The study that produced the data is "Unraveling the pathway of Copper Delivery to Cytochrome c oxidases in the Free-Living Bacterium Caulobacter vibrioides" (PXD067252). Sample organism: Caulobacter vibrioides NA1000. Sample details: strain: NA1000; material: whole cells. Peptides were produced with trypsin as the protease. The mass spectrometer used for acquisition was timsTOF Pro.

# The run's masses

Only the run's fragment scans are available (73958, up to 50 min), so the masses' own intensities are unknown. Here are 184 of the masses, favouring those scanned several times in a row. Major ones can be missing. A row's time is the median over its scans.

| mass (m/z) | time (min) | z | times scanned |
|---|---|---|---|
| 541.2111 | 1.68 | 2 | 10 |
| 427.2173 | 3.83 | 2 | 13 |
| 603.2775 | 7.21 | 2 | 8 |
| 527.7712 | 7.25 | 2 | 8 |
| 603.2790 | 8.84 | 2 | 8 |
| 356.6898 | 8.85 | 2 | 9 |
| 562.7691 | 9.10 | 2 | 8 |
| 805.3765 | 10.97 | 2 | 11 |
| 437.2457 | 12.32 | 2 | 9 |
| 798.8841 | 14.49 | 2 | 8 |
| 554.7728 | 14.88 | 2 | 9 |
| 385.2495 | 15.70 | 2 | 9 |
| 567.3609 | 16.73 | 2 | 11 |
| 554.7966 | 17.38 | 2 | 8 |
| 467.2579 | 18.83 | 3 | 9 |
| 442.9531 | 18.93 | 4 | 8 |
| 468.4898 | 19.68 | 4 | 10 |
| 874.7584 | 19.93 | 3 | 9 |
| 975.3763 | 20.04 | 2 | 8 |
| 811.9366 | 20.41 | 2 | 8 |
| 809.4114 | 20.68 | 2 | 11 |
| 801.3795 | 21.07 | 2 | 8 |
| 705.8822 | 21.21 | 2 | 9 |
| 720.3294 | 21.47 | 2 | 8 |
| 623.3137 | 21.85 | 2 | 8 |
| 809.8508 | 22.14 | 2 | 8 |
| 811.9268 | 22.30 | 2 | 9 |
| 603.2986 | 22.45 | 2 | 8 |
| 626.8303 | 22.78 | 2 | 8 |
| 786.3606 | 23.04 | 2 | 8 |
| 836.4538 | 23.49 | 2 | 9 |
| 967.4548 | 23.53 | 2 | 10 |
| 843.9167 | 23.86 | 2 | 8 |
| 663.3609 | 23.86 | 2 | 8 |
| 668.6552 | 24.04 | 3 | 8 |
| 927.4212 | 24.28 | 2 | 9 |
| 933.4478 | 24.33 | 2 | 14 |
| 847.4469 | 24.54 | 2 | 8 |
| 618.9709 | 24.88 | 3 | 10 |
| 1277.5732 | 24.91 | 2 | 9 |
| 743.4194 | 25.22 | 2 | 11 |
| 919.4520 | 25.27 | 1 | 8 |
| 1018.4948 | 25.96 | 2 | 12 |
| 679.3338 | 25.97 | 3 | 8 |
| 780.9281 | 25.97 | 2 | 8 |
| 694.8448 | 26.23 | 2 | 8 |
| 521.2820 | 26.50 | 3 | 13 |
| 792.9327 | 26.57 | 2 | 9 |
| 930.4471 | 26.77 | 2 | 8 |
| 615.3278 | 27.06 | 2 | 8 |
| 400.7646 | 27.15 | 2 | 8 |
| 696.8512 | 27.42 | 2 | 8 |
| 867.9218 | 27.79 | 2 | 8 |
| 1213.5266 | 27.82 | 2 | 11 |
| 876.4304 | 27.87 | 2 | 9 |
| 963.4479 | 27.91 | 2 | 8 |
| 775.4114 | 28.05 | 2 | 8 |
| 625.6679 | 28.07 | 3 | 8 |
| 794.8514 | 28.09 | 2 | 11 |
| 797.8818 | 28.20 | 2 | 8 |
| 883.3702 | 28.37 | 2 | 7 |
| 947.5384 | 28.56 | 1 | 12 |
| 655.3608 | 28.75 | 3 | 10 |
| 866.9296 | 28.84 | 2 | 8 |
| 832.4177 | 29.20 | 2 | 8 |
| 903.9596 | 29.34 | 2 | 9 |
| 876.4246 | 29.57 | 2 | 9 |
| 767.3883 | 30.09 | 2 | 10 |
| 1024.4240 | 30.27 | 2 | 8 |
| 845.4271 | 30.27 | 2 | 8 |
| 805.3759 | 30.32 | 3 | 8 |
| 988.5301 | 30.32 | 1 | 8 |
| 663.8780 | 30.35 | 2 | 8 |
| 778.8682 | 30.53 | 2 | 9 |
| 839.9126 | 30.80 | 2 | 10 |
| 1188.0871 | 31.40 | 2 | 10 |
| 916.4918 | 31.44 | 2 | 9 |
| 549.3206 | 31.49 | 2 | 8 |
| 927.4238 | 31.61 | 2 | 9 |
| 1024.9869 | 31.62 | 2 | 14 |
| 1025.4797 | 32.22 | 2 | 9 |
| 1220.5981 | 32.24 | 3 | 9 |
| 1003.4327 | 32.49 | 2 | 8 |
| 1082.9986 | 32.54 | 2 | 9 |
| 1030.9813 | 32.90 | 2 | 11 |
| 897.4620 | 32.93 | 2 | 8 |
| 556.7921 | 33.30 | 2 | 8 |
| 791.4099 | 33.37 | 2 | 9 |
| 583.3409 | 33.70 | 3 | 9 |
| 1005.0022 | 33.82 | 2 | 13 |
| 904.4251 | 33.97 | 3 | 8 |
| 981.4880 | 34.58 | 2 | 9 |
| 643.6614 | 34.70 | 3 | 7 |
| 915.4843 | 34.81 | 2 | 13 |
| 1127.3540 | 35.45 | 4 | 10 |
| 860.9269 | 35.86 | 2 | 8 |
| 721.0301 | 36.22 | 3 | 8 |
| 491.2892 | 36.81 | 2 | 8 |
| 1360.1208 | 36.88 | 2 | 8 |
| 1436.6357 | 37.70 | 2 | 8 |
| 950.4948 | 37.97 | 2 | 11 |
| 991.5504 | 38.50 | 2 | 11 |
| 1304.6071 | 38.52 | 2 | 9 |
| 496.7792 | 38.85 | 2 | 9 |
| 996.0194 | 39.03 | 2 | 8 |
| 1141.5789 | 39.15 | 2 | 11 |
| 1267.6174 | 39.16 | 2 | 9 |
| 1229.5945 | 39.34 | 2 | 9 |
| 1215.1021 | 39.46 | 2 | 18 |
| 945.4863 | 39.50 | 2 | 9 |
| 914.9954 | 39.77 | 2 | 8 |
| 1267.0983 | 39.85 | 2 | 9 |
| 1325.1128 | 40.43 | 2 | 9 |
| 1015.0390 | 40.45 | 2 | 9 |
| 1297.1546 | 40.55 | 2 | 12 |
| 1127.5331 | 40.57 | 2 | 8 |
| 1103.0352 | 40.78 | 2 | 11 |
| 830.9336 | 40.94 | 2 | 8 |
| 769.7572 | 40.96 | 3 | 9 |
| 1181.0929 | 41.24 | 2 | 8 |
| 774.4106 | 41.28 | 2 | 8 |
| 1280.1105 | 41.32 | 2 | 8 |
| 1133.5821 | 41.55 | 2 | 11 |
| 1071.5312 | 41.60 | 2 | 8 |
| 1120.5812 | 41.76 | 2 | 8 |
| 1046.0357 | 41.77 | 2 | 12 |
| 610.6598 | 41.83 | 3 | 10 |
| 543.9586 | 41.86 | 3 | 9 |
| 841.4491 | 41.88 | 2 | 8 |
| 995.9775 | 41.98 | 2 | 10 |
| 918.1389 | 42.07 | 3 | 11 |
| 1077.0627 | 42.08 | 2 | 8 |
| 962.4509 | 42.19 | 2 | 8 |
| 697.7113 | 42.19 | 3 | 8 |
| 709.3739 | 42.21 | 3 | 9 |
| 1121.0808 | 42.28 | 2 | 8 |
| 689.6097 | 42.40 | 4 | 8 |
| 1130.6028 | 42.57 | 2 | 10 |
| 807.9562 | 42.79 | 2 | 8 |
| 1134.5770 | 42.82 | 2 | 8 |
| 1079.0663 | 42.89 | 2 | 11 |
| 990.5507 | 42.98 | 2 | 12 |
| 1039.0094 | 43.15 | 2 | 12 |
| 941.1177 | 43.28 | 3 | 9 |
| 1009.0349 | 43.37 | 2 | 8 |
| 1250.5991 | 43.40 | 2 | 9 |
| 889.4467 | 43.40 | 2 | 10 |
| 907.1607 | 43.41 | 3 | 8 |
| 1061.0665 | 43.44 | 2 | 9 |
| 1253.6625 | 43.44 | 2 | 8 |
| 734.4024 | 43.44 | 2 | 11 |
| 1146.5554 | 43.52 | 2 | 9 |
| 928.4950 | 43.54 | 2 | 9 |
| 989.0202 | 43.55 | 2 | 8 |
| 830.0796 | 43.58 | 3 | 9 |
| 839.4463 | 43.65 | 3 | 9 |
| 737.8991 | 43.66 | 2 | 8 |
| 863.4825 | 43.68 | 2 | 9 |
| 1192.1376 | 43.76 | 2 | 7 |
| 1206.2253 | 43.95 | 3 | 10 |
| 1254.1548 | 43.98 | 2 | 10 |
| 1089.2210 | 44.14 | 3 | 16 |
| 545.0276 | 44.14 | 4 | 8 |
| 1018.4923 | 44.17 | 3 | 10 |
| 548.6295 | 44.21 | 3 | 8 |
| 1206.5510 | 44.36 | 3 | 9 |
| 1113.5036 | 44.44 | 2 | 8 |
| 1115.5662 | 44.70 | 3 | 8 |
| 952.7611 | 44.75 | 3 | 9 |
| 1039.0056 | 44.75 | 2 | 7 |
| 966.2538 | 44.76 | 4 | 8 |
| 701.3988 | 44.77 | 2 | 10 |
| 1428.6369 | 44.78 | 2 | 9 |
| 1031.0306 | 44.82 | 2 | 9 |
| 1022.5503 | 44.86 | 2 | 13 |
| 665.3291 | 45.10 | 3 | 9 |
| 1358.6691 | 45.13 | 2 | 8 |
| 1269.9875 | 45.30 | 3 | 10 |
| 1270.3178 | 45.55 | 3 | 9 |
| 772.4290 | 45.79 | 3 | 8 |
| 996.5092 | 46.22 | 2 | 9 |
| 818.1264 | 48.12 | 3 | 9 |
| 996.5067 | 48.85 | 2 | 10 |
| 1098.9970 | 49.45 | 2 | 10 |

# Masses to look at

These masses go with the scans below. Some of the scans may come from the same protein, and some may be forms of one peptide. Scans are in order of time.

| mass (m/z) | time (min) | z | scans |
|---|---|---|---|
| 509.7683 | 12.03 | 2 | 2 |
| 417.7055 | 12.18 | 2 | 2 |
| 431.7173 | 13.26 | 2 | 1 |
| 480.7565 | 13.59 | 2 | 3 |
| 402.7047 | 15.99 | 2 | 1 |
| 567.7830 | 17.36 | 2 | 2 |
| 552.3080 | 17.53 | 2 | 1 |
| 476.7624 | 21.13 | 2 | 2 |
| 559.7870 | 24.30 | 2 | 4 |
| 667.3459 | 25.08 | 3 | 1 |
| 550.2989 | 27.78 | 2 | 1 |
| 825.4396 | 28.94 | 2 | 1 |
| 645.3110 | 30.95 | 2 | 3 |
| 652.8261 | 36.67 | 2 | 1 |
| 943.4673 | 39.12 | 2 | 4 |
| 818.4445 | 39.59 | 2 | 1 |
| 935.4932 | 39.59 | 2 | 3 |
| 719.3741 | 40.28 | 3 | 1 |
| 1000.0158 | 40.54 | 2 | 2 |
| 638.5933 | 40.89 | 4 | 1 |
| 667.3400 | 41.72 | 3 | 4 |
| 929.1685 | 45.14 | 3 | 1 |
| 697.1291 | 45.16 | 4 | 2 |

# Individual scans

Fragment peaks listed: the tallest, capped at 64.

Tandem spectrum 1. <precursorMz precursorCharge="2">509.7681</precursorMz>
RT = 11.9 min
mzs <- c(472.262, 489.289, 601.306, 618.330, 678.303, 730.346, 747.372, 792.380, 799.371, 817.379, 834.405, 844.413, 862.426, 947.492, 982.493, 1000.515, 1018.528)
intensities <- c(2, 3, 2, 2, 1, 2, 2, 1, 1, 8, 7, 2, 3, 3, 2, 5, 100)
ID: ALSEETGRR (confident)
Source protein: Bifunctional protein PutA (putA, A0A0H3C5Q1)
Identified fragments:
489.289: y4
618.330: y5
747.372: y6
834.405: y7
947.492: y8
844.413: b8
472.262: y4-NH3
601.306: y5-NH3
730.346: y6-NH3
817.379: y7-NH3
1018.528: parent

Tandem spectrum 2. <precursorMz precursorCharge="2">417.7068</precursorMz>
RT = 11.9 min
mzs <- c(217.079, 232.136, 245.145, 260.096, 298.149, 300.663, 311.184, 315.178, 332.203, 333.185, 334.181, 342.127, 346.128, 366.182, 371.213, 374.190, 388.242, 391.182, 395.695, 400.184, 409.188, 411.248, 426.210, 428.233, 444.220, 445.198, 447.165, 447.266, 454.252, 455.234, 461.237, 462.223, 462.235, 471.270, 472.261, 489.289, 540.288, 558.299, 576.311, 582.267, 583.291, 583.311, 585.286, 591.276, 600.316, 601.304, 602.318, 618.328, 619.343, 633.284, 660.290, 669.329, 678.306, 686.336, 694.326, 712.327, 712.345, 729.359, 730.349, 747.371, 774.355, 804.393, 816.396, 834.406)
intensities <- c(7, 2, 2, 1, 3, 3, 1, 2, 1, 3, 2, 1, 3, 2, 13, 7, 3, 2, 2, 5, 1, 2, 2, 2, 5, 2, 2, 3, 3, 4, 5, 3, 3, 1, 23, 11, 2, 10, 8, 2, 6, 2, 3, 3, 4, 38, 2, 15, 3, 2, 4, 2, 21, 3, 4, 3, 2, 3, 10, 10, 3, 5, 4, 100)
Compared with scan 1, this peptide measures about 184.12 Da lighter. Shared peaks include scan 1's y4, y5 and y6. Moved by the same mass: that scan's b8 to 660.290 (b6 here).
ID: SEETGRR (confident)
Source protein: Bifunctional protein PutA (putA, A0A0H3C5Q1)
Identified fragments:
388.242: y3
489.289: y4
245.145: y4++
618.328: y5
747.371: y6
374.190: y6++
217.079: b2
346.128: b3
447.165: b4
660.290: b6
371.213: y3-NH3
471.270: y4-H2O
472.261: y4-NH3
600.316: y5-H2O
601.304: y5-NH3
300.663: y5-H2O++
729.359: y6-H2O
730.349: y6-NH3
409.188: parent-NH3++
834.406: parent
315.178: TGR internal
444.220: ETGR internal

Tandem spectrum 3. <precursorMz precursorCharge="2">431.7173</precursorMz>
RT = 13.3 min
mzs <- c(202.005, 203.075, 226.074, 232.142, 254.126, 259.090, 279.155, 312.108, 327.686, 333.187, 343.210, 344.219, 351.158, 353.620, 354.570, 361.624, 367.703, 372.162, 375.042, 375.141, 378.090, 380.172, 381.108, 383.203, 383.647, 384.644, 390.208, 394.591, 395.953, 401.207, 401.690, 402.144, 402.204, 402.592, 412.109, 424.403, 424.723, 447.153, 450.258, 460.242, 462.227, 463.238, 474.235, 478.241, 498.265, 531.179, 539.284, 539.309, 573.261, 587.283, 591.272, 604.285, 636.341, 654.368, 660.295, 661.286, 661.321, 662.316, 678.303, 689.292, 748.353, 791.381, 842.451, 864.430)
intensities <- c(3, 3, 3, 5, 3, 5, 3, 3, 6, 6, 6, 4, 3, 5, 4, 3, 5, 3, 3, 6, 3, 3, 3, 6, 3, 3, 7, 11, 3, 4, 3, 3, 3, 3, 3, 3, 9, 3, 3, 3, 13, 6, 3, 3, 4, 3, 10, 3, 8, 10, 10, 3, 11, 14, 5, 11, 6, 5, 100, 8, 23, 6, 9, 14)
Compared with scan 1, this peptide measures about 156.10 Da lighter. Shifted by that mass: that scan's y4 to 333.187 (y3 here), y5 to 462.227 (y4 here), y6 to 591.272 (y5 here), y7 to 678.303 (y6 here), y8 to 791.381 (y7 here).
ID: ALSEETGR (confident)
Source protein: Bifunctional protein PutA (putA, A0A0H3C5Q1)
Identified fragments:
232.142: y2
333.187: y3
462.227: y4
591.272: y5
678.303: y6
791.381: y7
401.207: b4
573.261: y5-H2O
660.295: y6-H2O
661.286: y6-NH3

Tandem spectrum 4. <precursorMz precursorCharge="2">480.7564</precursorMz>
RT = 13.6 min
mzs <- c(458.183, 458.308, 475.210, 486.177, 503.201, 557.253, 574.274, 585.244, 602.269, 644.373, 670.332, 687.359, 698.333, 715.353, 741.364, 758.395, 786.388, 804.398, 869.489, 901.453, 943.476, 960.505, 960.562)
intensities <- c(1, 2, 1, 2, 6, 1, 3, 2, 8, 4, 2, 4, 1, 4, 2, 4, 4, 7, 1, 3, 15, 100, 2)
ID: RC[+57.0215]GEVIAR (confident)
Source protein: Bifunctional protein PutA (putA, A0A0H3C5Q1)
Identified fragments:
458.308: y4
644.373: y6
804.398: y7
503.201: b4
602.269: b5
715.353: b6
786.388: b7
486.177: b4-NH3
585.244: b5-NH3
698.333: b6-NH3
475.210: a4
574.274: a5
687.359: a6
758.395: a7
960.505: parent

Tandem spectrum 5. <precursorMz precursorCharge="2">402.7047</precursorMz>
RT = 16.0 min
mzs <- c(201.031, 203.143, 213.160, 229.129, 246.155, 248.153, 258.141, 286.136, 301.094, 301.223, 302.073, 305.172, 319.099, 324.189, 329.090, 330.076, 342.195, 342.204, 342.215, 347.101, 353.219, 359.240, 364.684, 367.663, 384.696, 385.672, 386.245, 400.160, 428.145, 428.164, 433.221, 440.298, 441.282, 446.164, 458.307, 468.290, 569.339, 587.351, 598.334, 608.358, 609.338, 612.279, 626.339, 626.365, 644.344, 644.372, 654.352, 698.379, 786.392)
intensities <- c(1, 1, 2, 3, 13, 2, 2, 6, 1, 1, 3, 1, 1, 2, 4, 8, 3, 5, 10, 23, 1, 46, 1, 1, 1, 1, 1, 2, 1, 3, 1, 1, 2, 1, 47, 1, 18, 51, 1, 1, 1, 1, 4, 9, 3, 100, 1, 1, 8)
Compared with scan 4, this peptide measures about 156.10 Da lighter. Recurring here: scan 4's y4 and y6. Shifted by that mass: that scan's b4 to 347.101 (b3 here).
ID: C[+57.0215]GEVIAR (confident)
Source protein: Bifunctional protein PutA (putA, A0A0H3C5Q1)
Identified fragments:
246.155: y2
359.240: y3
458.307: y4
587.351: y5
644.372: y6
347.101: b3
229.129: y2-NH3
342.215: y3-NH3
440.298: y4-H2O
441.282: y4-NH3
569.339: y5-H2O
626.365: y6-H2O
329.090: b3-H2O
428.164: b4-H2O
612.279: b6-H2O
213.160: VI internal
324.189: EVI-H2O internal
342.204: EVI internal

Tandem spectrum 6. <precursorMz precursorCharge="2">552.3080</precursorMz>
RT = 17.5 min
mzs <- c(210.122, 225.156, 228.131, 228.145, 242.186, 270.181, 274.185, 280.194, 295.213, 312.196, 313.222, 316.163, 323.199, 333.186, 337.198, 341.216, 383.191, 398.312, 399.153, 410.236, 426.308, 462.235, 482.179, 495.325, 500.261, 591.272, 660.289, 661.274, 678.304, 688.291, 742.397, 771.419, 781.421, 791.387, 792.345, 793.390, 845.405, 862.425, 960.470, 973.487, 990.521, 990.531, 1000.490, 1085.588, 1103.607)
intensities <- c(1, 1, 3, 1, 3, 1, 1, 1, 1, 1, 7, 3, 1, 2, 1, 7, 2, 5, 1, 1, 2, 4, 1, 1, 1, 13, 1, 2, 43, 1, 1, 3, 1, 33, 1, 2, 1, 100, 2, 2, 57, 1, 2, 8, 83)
Relative to scan 3, the neutral mass is about 241.18 Da heavier. Shared peaks include scan 3's y3, y5, y6 and y7.
ID: LKALSEETGR (confident)
Source protein: Bifunctional protein PutA (putA, A0A0H3C5Q1)
Identified fragments:
333.186: y3
591.272: y5
678.304: y6
791.387: y7
862.425: y8
990.521: y9
242.186: b2
313.222: b3
426.308: b4
771.419: b7
316.163: y3-NH3
660.289: y6-H2O
661.274: y6-NH3
845.405: y8-NH3
973.487: y9-NH3
295.213: b3-H2O
495.325: b5-H2O
398.312: a4
1103.607: parent

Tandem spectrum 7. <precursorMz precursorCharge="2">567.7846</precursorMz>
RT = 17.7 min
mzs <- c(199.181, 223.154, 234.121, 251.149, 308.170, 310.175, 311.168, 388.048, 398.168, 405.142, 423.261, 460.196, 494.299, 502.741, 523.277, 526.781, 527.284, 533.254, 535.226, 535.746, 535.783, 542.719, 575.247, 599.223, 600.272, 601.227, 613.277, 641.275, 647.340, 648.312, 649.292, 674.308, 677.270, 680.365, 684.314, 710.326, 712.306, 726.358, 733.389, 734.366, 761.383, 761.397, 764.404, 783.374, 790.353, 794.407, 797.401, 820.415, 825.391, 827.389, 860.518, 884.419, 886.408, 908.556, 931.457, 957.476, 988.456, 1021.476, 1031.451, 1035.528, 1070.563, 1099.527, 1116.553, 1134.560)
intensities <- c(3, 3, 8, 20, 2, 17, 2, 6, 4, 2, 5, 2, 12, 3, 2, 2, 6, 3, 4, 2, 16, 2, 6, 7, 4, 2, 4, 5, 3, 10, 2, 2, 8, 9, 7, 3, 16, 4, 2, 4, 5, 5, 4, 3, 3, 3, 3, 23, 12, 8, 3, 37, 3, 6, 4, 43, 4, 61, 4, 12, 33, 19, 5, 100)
ID: LHGM[+15.9949]GEALYK (confident)
Source protein: Bifunctional protein PutA (putA, A0A0H3C5Q1)
Identified fragments:
310.175: y2
423.261: y3
494.299: y4
680.365: y6
827.389: y7
884.419: y8
1021.476: y9
251.149: b2
308.170: b3
641.275: b6
712.306: b7
825.391: b8
988.456: b9
820.415: y8-CH4SO
957.476: y9-CH4SO
648.312: b7-CH4SO
761.397: b8-CH4SO
223.154: a2
613.277: a6
684.314: a7
797.401: a8
535.783: parent-CH4SO++
1134.560: parent
405.142: M[+15.9949]GEA internal

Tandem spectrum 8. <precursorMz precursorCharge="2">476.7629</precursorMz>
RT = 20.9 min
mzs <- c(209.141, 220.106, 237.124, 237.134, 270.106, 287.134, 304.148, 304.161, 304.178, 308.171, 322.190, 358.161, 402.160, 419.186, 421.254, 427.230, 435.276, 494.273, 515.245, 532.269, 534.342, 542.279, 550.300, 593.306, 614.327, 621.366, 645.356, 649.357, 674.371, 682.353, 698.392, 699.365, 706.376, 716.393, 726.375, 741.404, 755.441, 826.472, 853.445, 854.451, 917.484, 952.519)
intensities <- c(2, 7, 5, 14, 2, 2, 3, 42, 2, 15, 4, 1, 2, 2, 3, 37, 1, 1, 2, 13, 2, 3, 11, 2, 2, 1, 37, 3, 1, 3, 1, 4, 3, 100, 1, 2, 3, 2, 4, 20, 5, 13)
ID: VHALLDER (confident)
Source protein: Bifunctional protein PutA (putA, A0A0H3C5Q1)
Identified fragments:
304.161: y2
419.186: y3
532.269: y4
645.356: y5
716.393: y6
853.445: y7
427.230: y7++
237.134: b2
308.171: b3
421.254: b4
534.342: b5
649.357: b6
287.134: y2-NH3
402.160: y3-NH3
515.245: y4-NH3
698.392: y6-H2O
699.365: y6-NH3
209.141: a2
621.366: a6
952.519: parent
358.161: LDE internal

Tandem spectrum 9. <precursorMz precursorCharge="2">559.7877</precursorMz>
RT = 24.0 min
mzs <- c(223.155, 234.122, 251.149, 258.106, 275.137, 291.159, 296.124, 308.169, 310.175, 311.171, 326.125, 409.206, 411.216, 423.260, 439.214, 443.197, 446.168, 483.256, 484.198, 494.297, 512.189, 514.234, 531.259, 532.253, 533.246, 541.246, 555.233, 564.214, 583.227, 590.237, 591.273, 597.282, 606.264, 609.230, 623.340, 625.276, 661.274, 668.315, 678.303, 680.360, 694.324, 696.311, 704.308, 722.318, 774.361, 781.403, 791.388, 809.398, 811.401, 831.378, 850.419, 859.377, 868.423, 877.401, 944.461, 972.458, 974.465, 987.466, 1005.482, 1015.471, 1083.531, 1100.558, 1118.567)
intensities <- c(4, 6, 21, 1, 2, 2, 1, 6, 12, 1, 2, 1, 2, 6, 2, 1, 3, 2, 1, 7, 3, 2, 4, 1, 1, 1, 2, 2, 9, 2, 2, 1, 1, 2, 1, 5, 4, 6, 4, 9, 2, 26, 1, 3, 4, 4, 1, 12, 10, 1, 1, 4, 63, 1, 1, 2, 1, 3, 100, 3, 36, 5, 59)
Relative to scan 7, this peptide measures about 15.99 Da lighter. The peaks in common include scan 7's b2, b3, y2, y3, y4 and y6. Shifted by that mass: scan 7's b6 to 625.276, b7 to 696.311, b8 to 809.398, b9 to 972.458, y7 to 811.401.
ID: LHGMGEALYK (confident)
Source protein: Bifunctional protein PutA (putA, A0A0H3C5Q1)
Identified fragments:
310.175: y2
423.260: y3
494.297: y4
623.340: y5
680.360: y6
811.401: y7
868.423: y8
1005.482: y9
251.149: b2
308.169: b3
439.214: b4
625.276: b6
696.311: b7
809.398: b8
972.458: b9
850.419: y8-H2O
987.466: y9-H2O
678.303: b7-H2O
791.388: b8-H2O
223.155: a2
411.216: a4
597.282: a6
668.315: a7
781.403: a8
944.461: a9
1118.567: parent
258.106: GEA internal

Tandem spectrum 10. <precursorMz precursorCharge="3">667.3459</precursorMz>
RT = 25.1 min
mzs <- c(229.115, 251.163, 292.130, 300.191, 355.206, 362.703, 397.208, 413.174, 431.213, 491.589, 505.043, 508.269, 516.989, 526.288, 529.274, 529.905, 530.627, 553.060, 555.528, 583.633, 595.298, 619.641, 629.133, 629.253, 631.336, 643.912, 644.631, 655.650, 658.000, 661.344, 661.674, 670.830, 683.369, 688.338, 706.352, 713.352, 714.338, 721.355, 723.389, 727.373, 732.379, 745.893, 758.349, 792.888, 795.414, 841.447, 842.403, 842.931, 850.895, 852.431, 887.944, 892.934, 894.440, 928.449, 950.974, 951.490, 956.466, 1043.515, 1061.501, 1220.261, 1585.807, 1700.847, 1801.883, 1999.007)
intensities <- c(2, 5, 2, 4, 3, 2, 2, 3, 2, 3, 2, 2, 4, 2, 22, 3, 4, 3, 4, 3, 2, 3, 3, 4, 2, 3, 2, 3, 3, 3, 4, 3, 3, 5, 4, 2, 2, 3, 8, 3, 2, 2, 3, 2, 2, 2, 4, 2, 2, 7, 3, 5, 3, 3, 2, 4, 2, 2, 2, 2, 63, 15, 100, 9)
ID: VVTDPIDTVEAHPDRHAK (fairly confident)
Source protein: Bifunctional protein PutA (putA, A0A0H3C5Q1)
Identified fragments:
355.206: y3
723.389: y6
688.338: y12++
1585.807: y14
1700.847: y15
1801.883: y16
950.974: y17++
300.191: b3
842.403: y15-NH3++
892.934: y16-NH3++
397.208: b4-H2O
661.344: parent-H2O+++
661.674: parent-NH3+++
526.288: PIDTV internal

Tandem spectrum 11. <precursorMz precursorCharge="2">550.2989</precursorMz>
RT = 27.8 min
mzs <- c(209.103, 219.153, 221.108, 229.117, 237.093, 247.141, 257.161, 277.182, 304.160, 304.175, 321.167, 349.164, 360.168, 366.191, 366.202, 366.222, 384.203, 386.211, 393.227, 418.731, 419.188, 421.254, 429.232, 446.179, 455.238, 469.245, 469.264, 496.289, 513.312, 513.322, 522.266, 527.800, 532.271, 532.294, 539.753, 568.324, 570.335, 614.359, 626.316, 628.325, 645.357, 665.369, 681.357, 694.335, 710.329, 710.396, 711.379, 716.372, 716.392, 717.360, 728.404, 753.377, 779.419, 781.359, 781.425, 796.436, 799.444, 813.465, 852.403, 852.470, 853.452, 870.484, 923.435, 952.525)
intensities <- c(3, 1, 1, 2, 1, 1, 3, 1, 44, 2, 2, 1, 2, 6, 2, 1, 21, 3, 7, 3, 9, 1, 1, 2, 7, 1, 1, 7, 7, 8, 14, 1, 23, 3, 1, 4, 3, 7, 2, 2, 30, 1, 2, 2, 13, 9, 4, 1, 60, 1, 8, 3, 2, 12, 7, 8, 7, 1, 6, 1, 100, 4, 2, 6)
Compared with scan 8, the neutral mass is about 147.07 Da heavier. Shared peaks include that scan's y2, y3, y4, y5, y6 and y7. Shifted by that mass: that scan's b2 to 384.203 (b3 here), b3 to 455.238 (b4 here), b4 to 568.324 (b5 here), b6 to 796.436 (b7 here).
ID: FVHALLDER (confident)
Source protein: Bifunctional protein PutA (putA, A0A0H3C5Q1)
Identified fragments:
304.160: y2
419.188: y3
532.271: y4
645.357: y5
716.392: y6
853.452: y7
952.525: y8
247.141: b2
384.203: b3
455.238: b4
568.324: b5
796.436: b7
628.325: y5-NH3
366.191: b3-H2O
209.103: HA internal
229.117: LD internal
421.254: VHAL internal

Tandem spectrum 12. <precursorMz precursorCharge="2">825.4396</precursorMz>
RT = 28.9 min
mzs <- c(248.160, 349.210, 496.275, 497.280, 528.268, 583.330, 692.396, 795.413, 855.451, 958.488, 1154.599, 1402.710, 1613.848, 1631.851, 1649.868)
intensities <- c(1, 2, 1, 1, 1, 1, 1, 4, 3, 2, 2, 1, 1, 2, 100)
ID: AQVAGRPDYPVFTTK (confident)
Source protein: Bifunctional protein PutA (putA, A0A0H3C5Q1)
Identified fragments:
248.160: y2
349.210: y3
496.275: y4
692.396: y6
855.451: y7
583.330: b6
795.413: b8
528.268: b10++
1154.599: b11
1402.710: b13
1649.868: parent

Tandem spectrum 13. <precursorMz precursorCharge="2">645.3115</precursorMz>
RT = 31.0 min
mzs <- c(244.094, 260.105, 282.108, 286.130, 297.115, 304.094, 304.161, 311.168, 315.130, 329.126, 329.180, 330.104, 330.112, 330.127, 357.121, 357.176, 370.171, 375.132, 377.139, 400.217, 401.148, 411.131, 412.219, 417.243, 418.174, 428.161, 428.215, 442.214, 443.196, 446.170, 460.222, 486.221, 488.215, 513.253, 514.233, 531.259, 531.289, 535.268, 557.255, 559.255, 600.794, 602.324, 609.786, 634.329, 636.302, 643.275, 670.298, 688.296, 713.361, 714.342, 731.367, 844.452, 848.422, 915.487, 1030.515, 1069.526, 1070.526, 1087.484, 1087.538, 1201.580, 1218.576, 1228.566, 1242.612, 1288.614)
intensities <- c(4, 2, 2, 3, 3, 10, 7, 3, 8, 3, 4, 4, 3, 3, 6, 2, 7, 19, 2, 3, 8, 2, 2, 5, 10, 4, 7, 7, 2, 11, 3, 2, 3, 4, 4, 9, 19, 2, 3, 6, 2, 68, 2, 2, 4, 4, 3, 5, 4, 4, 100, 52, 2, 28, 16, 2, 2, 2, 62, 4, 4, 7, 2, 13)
ID: AMGDALEANIER (confident)
Source protein: Bifunctional protein PutA (putA, A0A0H3C5Q1)
Identified fragments:
304.161: y2
417.243: y3
531.289: y4
602.324: y5
731.367: y6
844.452: y7
915.487: y8
1030.515: y9
1087.538: y10
1218.576: y11
609.786: y11++
260.105: b3
375.132: b4
446.170: b5
559.255: b6
688.296: b7
400.217: y3-NH3
713.361: y6-H2O
714.342: y6-NH3
1069.526: y10-H2O
535.268: y10-H2O++
357.121: b4-H2O
428.161: b5-H2O
418.174: a5
531.259: a6
636.302: parent-H2O++
244.094: GDA internal
304.094: MGD internal
315.130: EAN internal
357.176: NIE internal
428.215: LEAN internal
1070.526: y10-H2O isotope

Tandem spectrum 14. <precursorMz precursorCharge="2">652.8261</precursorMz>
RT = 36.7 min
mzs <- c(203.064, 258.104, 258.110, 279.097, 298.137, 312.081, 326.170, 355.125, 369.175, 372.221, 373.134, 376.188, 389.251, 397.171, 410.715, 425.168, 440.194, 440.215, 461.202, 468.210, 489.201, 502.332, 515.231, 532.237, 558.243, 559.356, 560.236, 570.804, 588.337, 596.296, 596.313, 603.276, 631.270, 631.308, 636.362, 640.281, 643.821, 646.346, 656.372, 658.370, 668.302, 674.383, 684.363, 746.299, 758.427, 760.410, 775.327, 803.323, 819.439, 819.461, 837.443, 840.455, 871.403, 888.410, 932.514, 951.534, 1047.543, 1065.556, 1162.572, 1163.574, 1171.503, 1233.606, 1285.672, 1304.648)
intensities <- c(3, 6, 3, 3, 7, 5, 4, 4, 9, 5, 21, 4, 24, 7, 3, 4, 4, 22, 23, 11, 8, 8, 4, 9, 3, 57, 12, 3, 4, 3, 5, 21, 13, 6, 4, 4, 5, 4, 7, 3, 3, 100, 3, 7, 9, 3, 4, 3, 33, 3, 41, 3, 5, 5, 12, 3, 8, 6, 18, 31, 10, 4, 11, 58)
ID: no reliable match

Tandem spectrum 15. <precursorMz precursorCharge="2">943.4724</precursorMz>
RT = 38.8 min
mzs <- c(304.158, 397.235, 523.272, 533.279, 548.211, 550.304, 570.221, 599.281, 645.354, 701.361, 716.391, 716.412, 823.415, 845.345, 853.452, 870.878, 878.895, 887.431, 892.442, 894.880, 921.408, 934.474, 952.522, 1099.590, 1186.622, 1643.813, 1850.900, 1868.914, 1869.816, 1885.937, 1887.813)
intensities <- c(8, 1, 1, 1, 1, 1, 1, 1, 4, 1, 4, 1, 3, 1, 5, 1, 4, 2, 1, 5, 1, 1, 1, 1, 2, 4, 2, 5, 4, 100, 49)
Against scan 11, the neutral mass is about 786.35 Da heavier. The peaks in common include that scan's y2, y5, y6, y7 and y8.
ID: LENGANTSFVHALLDER (confident)
Source protein: Bifunctional protein PutA (putA, A0A0H3C5Q1)
Identified fragments:
304.158: y2
645.354: y5
716.391: y6
853.452: y7
952.522: y8
1099.590: y9
550.304: y9++
1186.622: y10
701.361: y12++
1643.813: y15
599.281: b6
934.474: parent-H2O++
1885.937: parent

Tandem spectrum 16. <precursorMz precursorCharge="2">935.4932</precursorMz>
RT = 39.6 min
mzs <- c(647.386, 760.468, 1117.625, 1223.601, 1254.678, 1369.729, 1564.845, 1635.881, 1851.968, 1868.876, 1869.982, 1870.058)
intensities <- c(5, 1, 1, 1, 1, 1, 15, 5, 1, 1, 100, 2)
ID: AYAPVGGHEDLLPYLVR (fairly confident)
Source protein: Bifunctional protein PutA (putA, A0A0H3C5Q1)
Identified fragments:
647.386: y5
760.468: y6
1117.625: y9
1254.678: y10
1564.845: y14
1635.881: y15
1223.601: b12
1869.982: parent

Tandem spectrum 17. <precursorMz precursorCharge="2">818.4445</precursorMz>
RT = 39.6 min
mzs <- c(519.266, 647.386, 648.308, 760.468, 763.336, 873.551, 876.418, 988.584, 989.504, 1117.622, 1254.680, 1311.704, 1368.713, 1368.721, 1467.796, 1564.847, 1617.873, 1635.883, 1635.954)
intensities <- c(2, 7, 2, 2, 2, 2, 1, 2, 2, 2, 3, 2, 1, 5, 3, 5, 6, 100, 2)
Relative to scan 16, this peptide measures about 234.10 Da lighter. Recurring here: that scan's y5, y6, y9, y10 and y14. Moved by the same mass: that scan's b12 to 989.504 (b10 here).
ID: APVGGHEDLLPYLVR (confident)
Source protein: Bifunctional protein PutA (putA, A0A0H3C5Q1)
Identified fragments:
647.386: y5
760.468: y6
873.551: y7
988.584: y8
1117.622: y9
1254.680: y10
1311.704: y11
1368.721: y12
1467.796: y13
1564.847: y14
519.266: b6
648.308: b7
763.336: b8
876.418: b9
989.504: b10
1635.883: parent

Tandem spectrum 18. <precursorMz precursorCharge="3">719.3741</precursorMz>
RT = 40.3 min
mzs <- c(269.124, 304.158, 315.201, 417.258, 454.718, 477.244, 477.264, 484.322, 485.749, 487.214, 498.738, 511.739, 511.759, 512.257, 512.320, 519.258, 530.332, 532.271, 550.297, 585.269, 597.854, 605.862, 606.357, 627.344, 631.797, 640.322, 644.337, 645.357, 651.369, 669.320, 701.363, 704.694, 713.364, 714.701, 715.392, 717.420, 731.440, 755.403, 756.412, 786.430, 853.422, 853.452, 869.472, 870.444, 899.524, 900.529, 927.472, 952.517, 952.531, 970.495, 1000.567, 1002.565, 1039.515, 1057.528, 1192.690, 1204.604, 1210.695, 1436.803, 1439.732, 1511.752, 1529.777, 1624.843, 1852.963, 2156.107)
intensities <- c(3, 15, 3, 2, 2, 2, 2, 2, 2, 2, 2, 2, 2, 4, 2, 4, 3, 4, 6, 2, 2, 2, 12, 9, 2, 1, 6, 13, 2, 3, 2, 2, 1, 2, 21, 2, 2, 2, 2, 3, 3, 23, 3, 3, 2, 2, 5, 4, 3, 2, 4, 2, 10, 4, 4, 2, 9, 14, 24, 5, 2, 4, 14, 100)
Relative to scan 15, the neutral mass is about 270.17 Da heavier. Recurring here: that scan's y2, y5, y7, y8, y9++ and y12++.
ID: RLLEN[+0.9840]GANTSFVHALLDER (confident)
Source protein: Bifunctional protein PutA (putA, A0A0H3C5Q1)
Identified fragments:
304.158: y2
532.271: y4
645.357: y5
853.452: y7
952.517: y8
550.297: y9++
644.337: y11++
701.363: y12++
1529.777: y14
512.320: b4
627.344: b5
755.403: b7
970.495: b9
485.749: b9++
1057.528: b10
1204.604: b11
1511.752: b14
1624.843: b15
869.472: b16++
1852.963: b17
477.244: b9-NH3++
1039.515: b10-H2O
484.322: a4
713.364: parent-H2O+++
2156.107: parent

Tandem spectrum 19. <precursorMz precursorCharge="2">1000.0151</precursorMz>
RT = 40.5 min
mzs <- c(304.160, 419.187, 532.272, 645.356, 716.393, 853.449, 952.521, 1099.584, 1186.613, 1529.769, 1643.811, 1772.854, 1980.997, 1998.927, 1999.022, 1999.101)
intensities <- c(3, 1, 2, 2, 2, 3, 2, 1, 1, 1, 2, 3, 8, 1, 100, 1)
Relative to scan 15, the neutral mass is about 113.09 Da heavier. Recurring here: scan 15's y2, y5, y6, y7, y8, y9, y10 and y15.
ID: LLENGANTSFVHALLDER (confident)
Source protein: Bifunctional protein PutA (putA, A0A0H3C5Q1)
Identified fragments:
304.160: y2
419.187: y3
532.272: y4
645.356: y5
716.393: y6
853.449: y7
952.521: y8
1099.584: y9
1186.613: y10
1529.769: y14
1643.811: y15
1772.854: y16
1999.022: parent

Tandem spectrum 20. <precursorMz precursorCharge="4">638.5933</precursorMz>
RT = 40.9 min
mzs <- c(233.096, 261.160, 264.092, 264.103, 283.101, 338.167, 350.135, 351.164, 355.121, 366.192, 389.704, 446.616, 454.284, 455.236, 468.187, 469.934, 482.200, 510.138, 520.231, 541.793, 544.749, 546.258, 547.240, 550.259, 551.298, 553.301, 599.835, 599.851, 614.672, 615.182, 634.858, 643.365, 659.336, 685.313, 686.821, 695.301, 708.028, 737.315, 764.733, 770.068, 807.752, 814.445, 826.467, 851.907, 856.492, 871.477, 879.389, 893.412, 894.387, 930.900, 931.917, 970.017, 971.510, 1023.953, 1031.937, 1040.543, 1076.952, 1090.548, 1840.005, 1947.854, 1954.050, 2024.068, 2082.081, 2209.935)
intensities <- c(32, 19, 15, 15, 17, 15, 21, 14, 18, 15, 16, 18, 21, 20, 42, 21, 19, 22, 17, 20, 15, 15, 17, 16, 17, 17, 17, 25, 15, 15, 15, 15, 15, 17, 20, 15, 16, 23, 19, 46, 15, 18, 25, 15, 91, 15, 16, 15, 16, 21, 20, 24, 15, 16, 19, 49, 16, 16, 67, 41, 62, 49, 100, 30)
Compared with scan 19, the neutral mass is about 552.33 Da heavier. Moved by the same mass: scan 19's y2 to 856.492 (y7 here), y3 to 971.510 (y8 here), y14 to 2082.081 (y19 here).
ID: LLENGANTSFVHALLDERVPVEK (fairly confident)
Source protein: Bifunctional protein PutA (putA, A0A0H3C5Q1)
Identified fragments:
856.492: y7
971.510: y8
634.858: y11++
826.467: y14++
1840.005: y16
1954.050: y17
2082.081: y19
1040.543: b19++

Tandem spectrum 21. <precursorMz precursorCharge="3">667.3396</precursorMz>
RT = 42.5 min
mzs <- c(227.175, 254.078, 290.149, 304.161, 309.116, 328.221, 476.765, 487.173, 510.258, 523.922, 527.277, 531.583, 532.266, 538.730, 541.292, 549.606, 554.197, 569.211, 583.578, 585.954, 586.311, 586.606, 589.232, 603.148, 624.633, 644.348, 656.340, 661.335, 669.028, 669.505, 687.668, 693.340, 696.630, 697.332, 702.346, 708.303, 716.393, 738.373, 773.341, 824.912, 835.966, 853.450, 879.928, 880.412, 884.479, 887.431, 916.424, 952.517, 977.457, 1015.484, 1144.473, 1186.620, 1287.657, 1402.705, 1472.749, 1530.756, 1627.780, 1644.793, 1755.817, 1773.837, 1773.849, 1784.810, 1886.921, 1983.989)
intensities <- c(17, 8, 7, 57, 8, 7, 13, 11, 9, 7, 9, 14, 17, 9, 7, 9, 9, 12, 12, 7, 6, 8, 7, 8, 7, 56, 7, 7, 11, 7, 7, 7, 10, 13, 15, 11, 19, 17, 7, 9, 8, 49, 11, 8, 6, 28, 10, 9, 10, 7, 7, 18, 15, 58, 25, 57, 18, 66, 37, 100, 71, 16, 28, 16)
Against scan 19, the neutral mass is about 0.98 Da heavier. Recurring here: scan 19's y2, y4, y6, y7, y8 and y10. Moved by the same mass: that scan's y14 to 1530.756, y15 to 1644.793, y16 to 1773.837.
ID: LLENGAN[+0.9840]TSFVHALLDER (leaning) / LLEN[+0.9840]GANTSFVHALLDER (doubtful)
These differ only in where the modification sits.
Source protein: Bifunctional protein PutA (putA, A0A0H3C5Q1)
Identified fragments for the leading candidate:
304.161: y2
532.266: y4
716.393: y6
853.450: y7
952.517: y8
476.765: y8++
1186.620: y10
1287.657: y11
644.348: y11++
1402.705: y12
1530.756: y14
1644.793: y15
1773.837: y16
887.431: y16++
1886.921: y17
227.175: b2
527.277: b5
541.292: y9-H2O++
693.340: y12-NH3++
1627.780: y15-NH3
1755.817: y16-H2O
510.258: b5-NH3
328.221: a3
661.335: parent-H2O+++

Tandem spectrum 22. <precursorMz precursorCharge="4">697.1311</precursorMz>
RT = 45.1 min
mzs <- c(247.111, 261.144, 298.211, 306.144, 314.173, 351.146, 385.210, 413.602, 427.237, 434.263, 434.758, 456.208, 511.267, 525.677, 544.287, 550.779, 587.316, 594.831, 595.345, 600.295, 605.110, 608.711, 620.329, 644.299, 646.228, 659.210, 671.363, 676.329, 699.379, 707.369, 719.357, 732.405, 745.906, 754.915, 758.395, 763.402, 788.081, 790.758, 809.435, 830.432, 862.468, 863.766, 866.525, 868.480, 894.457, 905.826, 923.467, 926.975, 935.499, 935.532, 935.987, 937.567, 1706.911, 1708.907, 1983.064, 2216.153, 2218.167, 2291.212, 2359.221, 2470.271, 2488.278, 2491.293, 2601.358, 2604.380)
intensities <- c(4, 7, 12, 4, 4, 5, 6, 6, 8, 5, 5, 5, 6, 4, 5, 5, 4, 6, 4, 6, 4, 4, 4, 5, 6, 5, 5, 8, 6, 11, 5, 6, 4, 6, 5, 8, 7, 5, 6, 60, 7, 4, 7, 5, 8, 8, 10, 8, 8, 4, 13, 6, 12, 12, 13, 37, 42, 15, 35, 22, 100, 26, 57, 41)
ID: ALIEAAPHLYAQFATHNAHTLAAVVR (fairly confident)
Source protein: Bifunctional protein PutA (putA, A0A0H3C5Q1)
Identified fragments:
866.525: y8
937.567: y9
594.831: y11++
1706.911: y16
935.499: y17++
1983.064: y18
707.369: y19+++
763.402: y21+++
2359.221: y22
2488.278: y23
2601.358: y24
298.211: b3
745.906: y14-NH3++
809.435: y15-H2O++
926.975: y17-NH3++
2470.271: y23-H2O
385.210: IEAA internal
511.267: PHLY internal

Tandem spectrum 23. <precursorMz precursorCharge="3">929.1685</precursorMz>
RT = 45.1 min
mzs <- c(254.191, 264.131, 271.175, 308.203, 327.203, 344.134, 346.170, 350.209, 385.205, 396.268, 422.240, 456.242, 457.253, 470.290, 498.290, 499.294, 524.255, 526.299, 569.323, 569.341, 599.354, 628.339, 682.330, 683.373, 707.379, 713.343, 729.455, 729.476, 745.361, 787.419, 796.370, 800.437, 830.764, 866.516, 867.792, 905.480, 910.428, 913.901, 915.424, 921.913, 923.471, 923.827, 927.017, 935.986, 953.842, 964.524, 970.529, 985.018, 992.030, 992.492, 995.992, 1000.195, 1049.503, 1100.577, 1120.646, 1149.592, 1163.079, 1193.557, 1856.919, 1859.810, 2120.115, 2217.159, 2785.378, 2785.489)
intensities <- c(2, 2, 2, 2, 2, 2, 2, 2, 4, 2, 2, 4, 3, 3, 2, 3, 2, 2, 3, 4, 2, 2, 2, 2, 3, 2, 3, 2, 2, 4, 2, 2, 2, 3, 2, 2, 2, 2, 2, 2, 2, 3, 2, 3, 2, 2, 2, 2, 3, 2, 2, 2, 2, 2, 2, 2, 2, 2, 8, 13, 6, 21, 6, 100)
ID: ALIEAAPHLYAQFATHNAHTLAAVVR (fairly confident)
Source protein: Bifunctional protein PutA (putA, A0A0H3C5Q1)
Identified fragments:
729.455: y7
866.516: y8
526.299: y10++
992.030: y18++
2120.115: y19
2217.159: y20
867.792: y24+++
905.480: y25+++
498.290: b5
569.323: b6
1100.577: y20-NH3++
1163.079: b22-NH3++
923.471: parent-NH3+++
2785.489: parent

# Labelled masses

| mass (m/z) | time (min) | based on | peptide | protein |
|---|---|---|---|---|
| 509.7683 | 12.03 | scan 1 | ALSEETGRR | putA |
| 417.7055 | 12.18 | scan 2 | SEETGRR | putA |
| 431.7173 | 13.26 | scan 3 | ALSEETGR | putA |
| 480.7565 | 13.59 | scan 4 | RC[+57.0215]GEVIAR | putA |
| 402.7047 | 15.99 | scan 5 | C[+57.0215]GEVIAR | putA |
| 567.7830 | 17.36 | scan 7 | LHGM[+15.9949]GEALYK | putA |
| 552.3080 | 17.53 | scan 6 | LKALSEETGR | putA |
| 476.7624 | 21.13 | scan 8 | VHALLDER | putA |
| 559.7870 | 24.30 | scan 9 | LHGMGEALYK | putA |
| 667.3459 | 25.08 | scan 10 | VVTDPIDTVEAHPDRHAK | putA |
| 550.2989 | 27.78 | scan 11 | FVHALLDER | putA |
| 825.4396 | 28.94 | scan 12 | AQVAGRPDYPVFTTK | putA |
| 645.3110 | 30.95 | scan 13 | AMGDALEANIER | putA |
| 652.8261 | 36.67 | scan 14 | unassigned | - |
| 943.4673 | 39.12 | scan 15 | LENGANTSFVHALLDER | putA |
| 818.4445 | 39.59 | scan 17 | APVGGHEDLLPYLVR | putA |
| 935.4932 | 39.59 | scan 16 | AYAPVGGHEDLLPYLVR | putA |
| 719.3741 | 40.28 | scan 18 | RLLEN[+0.9840]GANTSFVHALLDER | putA |
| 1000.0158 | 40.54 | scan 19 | LLENGANTSFVHALLDER | putA |
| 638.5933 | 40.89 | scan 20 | LLENGANTSFVHALLDERVPVEK | putA |
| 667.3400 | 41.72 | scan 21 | LLENGAN[+0.9840]TSFVHALLDER (site uncertain) | putA |
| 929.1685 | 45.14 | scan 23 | ALIEAAPHLYAQFATHNAHTLAAVVR | putA |
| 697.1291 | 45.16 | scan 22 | ALIEAAPHLYAQFATHNAHTLAAVVR | putA |

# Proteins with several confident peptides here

- Scans 1, 2, 3, 4, 5, 6, 7, 8, 9, 10, 11, 12, 13, 15, 16, 17, 18, 19, 20, 21, 22 and 23: 19 peptides of Bifunctional protein PutA (putA, A0A0H3C5Q1). These scans cover residues 317-335, 353-367, 380-405, 419-428, 441-499 and 608-619 of its 1029 residues.